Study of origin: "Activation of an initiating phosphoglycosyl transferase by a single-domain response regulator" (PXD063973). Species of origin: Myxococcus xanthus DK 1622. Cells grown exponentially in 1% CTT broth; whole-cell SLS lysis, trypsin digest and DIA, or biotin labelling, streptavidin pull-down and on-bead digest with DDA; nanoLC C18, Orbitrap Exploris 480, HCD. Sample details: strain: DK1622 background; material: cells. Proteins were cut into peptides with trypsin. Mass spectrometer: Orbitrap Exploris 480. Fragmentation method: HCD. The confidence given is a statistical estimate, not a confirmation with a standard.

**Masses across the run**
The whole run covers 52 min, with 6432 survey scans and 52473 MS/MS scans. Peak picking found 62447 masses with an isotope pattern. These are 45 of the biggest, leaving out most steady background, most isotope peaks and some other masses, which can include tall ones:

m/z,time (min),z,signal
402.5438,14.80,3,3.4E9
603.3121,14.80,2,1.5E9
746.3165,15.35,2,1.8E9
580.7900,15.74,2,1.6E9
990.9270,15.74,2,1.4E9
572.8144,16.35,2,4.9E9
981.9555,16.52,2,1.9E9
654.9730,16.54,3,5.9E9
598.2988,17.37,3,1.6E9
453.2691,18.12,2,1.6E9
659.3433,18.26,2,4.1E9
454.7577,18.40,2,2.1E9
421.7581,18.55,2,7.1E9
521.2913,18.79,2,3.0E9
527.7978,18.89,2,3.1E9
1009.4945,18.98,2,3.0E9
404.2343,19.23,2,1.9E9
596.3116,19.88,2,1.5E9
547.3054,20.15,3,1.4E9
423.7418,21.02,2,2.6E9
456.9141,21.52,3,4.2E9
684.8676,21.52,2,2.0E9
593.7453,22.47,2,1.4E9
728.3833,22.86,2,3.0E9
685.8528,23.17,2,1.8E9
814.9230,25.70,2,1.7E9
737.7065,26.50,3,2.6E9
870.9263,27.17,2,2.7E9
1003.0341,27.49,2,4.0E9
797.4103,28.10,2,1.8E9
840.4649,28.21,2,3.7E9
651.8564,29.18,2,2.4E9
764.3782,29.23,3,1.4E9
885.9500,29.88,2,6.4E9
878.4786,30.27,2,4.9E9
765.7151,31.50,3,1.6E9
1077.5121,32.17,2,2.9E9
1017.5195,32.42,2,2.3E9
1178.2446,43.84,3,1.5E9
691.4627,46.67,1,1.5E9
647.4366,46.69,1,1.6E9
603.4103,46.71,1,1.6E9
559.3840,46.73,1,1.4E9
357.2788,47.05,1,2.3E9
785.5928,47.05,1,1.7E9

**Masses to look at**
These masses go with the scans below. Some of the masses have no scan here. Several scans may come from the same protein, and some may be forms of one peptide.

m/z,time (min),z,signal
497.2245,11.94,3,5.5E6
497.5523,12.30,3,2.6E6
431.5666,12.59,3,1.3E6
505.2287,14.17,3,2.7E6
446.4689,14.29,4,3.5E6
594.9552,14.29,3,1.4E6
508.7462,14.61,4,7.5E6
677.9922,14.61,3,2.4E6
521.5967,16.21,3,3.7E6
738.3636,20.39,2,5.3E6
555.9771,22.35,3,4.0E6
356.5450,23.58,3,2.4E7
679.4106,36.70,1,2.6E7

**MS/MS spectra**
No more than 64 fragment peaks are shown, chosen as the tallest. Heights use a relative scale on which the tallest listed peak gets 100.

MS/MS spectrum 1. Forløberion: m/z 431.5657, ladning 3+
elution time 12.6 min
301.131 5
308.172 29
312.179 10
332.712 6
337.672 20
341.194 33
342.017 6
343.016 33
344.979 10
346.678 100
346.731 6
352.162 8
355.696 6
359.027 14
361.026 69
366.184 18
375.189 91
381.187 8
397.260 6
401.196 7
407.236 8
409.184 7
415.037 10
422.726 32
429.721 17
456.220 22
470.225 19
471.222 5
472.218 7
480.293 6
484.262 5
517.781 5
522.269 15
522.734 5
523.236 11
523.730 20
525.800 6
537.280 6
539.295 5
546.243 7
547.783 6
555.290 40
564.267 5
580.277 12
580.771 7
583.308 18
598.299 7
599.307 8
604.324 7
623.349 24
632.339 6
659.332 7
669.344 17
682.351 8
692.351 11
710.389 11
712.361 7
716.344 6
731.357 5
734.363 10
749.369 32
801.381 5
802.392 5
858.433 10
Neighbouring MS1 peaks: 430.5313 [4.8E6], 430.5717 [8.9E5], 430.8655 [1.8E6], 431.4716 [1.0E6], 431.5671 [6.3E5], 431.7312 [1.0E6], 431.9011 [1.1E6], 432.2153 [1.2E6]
Suggested sequence: KDPEISPEHLK
Probability: 90%
Alternatives: nothing close
From: Uncharacterized protein (MXAN_6698, Q1CXQ8)
Peak labels:
y5^2: 312.18
y6^2: 355.70
b7-18^2: 375.19
y3: 397.26
b4: 470.23
b5: 583.31
y5: 623.35
y6: 710.39

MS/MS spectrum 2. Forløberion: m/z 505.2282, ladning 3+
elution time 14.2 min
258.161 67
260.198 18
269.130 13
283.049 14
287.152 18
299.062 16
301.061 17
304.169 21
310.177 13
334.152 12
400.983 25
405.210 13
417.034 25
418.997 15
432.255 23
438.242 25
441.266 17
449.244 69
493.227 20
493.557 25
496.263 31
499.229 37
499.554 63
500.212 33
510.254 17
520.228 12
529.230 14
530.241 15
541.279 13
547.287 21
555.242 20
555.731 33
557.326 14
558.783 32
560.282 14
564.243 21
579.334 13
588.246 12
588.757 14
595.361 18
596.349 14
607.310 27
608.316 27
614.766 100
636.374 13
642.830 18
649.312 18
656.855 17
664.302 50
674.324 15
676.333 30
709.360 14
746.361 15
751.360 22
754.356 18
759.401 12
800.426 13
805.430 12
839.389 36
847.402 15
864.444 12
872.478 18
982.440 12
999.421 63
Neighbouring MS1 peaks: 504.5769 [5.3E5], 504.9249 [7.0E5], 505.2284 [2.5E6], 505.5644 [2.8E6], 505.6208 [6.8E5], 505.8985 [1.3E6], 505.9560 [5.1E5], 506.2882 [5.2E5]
Suggested sequence: WVTQC[Carbamidomethyl]YEDKER
Probability: 99%
Alternatives: nothing close
From: Uncharacterized protein (MXAN_6698, Q1CXQ8)
Peak labels:
a2: 258.16
y3: 432.26
parent-18^3: 499.23
parent-17^3: 499.55
y7^2: 500.21
y4: 547.29
y8-18^2: 555.24
y8-17^2: 555.73
y8^2: 564.24
y9^2: 614.77
y10^2: 664.30
y5: 676.33
y6: 839.39
y7: 999.42

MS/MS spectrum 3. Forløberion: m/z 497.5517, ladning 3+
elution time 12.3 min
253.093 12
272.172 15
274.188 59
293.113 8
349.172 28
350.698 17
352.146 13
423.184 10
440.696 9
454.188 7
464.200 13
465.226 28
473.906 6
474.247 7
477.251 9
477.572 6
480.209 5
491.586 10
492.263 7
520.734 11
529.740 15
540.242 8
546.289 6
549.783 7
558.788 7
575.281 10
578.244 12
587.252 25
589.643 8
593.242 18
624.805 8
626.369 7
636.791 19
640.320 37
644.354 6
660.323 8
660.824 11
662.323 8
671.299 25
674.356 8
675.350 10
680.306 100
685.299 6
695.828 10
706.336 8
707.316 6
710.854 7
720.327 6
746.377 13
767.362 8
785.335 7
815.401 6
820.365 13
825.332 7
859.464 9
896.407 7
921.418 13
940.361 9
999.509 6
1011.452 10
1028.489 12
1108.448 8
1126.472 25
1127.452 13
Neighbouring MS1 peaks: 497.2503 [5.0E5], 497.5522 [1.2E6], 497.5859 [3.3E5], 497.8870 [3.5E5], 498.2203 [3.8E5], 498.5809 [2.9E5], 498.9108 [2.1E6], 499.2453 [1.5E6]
Suggested sequence: MSVDHTNIEDN[Deamidated]SK
Probability: 95%
Alternatives: nothing close
From: Lipoprotein (MXAN_4184, Q1D4R4)
Peak labels:
y3: 349.17
y4: 464.20
y9-18^2: 520.73
y9^2: 529.74
y10-18^2: 578.24
y10^2: 587.25
y5: 593.24
y11^2: 636.79
y12-18^2: 671.30
y12^2: 680.31
y7: 820.37
y8: 921.42

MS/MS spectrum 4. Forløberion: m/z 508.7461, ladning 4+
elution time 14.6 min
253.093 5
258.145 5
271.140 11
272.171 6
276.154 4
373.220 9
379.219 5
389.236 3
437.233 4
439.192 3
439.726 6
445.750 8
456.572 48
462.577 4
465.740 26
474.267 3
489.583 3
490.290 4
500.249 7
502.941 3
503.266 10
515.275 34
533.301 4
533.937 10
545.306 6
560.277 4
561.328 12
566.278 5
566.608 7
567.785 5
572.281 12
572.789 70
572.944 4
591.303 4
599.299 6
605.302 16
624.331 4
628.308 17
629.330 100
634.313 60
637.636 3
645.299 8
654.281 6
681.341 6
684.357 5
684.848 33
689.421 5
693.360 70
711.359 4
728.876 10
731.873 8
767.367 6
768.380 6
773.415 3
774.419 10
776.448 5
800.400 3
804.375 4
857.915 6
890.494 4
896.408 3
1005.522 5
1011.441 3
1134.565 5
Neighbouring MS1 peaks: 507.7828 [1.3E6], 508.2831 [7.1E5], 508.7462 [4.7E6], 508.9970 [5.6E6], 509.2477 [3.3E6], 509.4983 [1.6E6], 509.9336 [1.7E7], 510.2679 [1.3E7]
Against scan 3, this peptide measures about 541.32 Da heavier. Shifted by that mass, divided by the ion's charge: that scan's y3 to 890.49 (y8 here), y4 to 1005.52 (y9 here), y5 to 1134.57 (y10 here), y9^2 to 800.40 (y14^2 here), y10^2 to 857.92 (y15^2 here).
Suggested sequence: MSVDHTNIEDNSKATLEK
Probability: 99%
Alternatives: nothing close
From: Lipoprotein (MXAN_4184, Q1D4R4)
Peak labels:
y2-18: 258.15
y2: 276.15
y3: 389.24
y8-17^2: 437.23
SVDH internal: 439.19
y8^2: 445.75
y4: 490.29
y9^2: 503.27
y14^3: 533.94
y5: 561.33
y10^2: 567.79
y15^3: 572.28
y16^3: 605.30
y11^2: 624.33
y17^3: 634.31
y12^2: 681.34
y6: 689.42
y13^2: 731.87
y7: 776.45
y14^2: 800.40
y15^2: 857.92
y8: 890.49
y9: 1005.52
y10: 1134.57

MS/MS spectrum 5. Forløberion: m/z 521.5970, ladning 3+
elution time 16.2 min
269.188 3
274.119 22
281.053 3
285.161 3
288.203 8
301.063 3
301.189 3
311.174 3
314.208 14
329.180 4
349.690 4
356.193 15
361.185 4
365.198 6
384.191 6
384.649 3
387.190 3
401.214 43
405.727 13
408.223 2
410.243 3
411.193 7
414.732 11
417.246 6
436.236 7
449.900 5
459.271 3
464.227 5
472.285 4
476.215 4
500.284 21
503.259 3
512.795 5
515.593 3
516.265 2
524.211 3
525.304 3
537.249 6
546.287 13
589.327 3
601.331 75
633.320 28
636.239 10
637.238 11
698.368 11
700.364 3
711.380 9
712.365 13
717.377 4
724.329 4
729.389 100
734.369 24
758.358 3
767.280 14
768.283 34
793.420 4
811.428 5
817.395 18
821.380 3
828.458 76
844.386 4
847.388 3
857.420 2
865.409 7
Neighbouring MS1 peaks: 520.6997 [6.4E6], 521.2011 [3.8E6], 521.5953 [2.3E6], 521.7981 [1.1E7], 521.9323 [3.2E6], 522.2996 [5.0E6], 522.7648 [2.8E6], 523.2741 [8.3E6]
Suggested sequence: LKETPEMTSEELR
Probability: 99%
Alternatives: nothing close
From: Uncharacterized protein (MXAN_6698, Q1CXQ8)
Peak labels:
y2: 288.20
b6^2: 349.69
y3: 417.25
parent-18^3: 515.59
y9-18^2: 537.25
y4: 546.29
y5: 633.32
b6: 698.37
y6: 734.37
y7: 865.41

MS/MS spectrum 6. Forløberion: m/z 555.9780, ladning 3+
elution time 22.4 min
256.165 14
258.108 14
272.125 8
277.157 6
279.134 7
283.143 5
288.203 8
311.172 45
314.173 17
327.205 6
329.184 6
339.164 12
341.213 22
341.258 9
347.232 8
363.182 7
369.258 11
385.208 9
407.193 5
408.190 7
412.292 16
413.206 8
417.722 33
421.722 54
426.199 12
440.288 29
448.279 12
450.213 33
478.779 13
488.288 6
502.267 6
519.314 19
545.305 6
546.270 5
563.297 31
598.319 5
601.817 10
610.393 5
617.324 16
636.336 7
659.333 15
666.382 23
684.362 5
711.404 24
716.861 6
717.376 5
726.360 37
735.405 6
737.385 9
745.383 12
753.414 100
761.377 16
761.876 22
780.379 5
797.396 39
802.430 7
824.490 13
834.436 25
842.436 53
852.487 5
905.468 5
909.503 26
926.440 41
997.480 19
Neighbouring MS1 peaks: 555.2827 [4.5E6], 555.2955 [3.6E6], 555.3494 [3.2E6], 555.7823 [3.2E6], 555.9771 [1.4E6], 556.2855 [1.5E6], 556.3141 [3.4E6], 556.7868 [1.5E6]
Suggested sequence: VDKPGTLIPQEAELR
Probability: 99%
Alternatives: nothing close
From: Hemolysin A (MXAN_4642, Q1D3G5)
Peak labels:
y2: 288.20
y7-17^2: 413.21
y7^2: 421.72
b6: 598.32
y5: 617.32
b7: 711.40
y6: 745.38
b8: 824.49
y7: 842.44

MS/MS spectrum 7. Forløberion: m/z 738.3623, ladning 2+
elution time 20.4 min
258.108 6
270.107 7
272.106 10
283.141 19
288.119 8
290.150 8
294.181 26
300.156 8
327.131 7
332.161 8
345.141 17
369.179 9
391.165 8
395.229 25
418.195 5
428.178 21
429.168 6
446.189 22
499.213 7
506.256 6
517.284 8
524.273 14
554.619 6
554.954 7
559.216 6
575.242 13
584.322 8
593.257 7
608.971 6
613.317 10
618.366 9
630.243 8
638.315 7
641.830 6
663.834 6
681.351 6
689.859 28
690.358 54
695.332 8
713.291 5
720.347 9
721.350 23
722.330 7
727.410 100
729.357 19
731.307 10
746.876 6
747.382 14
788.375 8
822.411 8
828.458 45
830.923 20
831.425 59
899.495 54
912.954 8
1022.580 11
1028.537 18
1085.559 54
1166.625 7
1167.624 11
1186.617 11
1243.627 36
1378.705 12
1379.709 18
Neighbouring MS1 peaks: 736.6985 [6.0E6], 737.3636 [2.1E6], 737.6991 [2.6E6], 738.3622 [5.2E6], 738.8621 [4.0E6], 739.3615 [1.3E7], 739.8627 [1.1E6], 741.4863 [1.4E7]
Suggested sequence: MTGTGEATPLNIDR
Probability: 99%
Alternatives: nothing close
From: Uncharacterized protein (MXAN_6698, Q1CXQ8)
Peak labels:
GEA internal: 258.11
TGE-18 internal: 270.11
b3-18: 272.11
TGE internal: 288.12
GTGE internal: 345.14
b4: 391.17
y9-17^2: 506.26
b6-18: 559.22
y12-18^2: 613.32
y13-18^2: 663.83
y6: 727.41
parent-18^2: 729.36
b8-18: 731.31
y7: 828.46
y8: 899.50
y9: 1028.54
y10: 1085.56
y11: 1186.62
y12: 1243.63

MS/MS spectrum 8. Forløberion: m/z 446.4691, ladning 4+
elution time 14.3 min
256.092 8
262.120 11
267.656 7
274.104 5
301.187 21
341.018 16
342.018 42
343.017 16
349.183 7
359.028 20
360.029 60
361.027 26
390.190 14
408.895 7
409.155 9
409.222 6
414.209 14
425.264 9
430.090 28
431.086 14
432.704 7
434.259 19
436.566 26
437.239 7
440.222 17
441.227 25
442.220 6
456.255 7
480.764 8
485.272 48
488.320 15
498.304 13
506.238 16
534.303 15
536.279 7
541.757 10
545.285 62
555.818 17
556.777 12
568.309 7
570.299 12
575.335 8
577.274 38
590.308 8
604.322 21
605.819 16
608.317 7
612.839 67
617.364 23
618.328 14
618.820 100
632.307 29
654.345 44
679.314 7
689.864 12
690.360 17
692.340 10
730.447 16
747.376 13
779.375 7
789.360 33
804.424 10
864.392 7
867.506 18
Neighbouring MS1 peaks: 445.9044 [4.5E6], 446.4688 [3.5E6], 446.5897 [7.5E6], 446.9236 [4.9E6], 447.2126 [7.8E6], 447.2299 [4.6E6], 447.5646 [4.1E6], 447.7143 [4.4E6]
Suggested sequence: MGTDAPASNRIEDHIR
Probability: 90%
Alternatives: nothing close
From: Uncharacterized protein (MXAN_6698, Q1CXQ8)
Peak labels:
a3: 262.12
y3: 425.26
y11^3: 436.57
y9^2: 570.30
y10^2: 605.82
y11^2: 654.35
y12^2: 689.86
y12^2 iso1: 690.36
y13^2: 747.38
Likely interfering peptide: INDKHIETIVR [z=3] - y4 488.32, b5 608.32, y5 617.36, y6 730.45, y7 867.51

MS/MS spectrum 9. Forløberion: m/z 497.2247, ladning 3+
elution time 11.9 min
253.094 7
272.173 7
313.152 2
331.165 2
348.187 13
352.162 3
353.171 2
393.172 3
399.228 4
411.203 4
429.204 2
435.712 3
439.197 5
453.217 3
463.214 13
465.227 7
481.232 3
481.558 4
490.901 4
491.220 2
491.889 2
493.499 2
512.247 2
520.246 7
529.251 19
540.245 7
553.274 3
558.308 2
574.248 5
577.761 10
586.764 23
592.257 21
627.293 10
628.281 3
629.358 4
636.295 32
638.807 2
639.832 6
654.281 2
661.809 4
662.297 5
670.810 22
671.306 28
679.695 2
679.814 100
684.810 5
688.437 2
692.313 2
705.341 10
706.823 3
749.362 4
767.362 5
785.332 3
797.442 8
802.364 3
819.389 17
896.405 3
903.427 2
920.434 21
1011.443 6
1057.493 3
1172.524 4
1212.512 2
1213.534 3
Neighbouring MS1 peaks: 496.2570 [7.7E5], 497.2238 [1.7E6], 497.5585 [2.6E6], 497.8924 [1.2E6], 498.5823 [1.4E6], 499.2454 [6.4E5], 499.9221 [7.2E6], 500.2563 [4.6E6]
Against scan 3, this peptide measures about 0.98 Da lighter. Moved by the same mass: that scan's y3 to 348.19, y4 to 463.21, y5 to 592.26, y7 to 819.39, y8 to 920.43.
Suggested sequence: MSVDHTNIEDNSK
Probability: 99%
Alternatives: nothing close
From: Lipoprotein (MXAN_4184, Q1D4R4)
Peak labels:
DH internal: 253.09
y3-17: 331.17
y3: 348.19
VDH internal: 352.16
y6^2: 353.17
b7^2: 393.17
SVDH internal: 439.20
y4: 463.21
parent-18^3: 491.22
y9-18^2: 520.25
y9^2: 529.25
y5-18: 574.25
y10-18^2: 577.76
y10^2: 586.76
y5: 592.26
y11-18^2: 627.29
y11^2: 636.30
y12-18^2: 670.81
y12-17^2: 671.31
y12^2: 679.81
y6: 705.34
b7: 785.33
y7-17: 802.36
y7: 819.39
y8: 920.43
y9: 1057.49
y10: 1172.52

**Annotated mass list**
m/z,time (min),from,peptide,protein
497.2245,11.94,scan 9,MSVDHTNIEDNSK,Lipoprotein (Q1D4R4)
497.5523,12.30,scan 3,MSVDHTNIEDN[Deamidated]SK,Lipoprotein (Q1D4R4)
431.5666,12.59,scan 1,KDPEISPEHLK,Uncharacterized protein (Q1CXQ8)
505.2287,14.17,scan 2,WVTQC[Carbamidomethyl]YEDKER,Uncharacterized protein (Q1CXQ8)
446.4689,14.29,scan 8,MGTDAPASNRIEDHIR,Uncharacterized protein (Q1CXQ8)
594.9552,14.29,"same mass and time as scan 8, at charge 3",MGTDAPASNRIEDHIR,Uncharacterized protein (Q1CXQ8)
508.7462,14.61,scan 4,MSVDHTNIEDNSKATLEK,Lipoprotein (Q1D4R4)
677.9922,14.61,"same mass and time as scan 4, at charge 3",MSVDHTNIEDNSKATLEK,Lipoprotein (Q1D4R4)
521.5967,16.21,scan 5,LKETPEMTSEELR,Uncharacterized protein (Q1CXQ8)
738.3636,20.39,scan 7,MTGTGEATPLNIDR,Uncharacterized protein (Q1CXQ8)
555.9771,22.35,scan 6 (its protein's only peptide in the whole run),VDKPGTLIPQEAELR,Hemolysin A (Q1D3G5) (rests on one peptide)
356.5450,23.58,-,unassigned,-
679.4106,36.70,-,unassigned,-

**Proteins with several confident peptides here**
- Scans 1, 2, 5, 7 and 8: 5 peptides of Uncharacterized protein (MXAN_6698, Q1CXQ8). These scans cover residues 235-245, 265-275, 286-299, 431-446 and 483-495 of its 509 residues.
- Scans 3, 4 and 9: 2 peptides of Lipoprotein (MXAN_4184, Q1D4R4). These scans cover residues 138-155 of its 158 residues.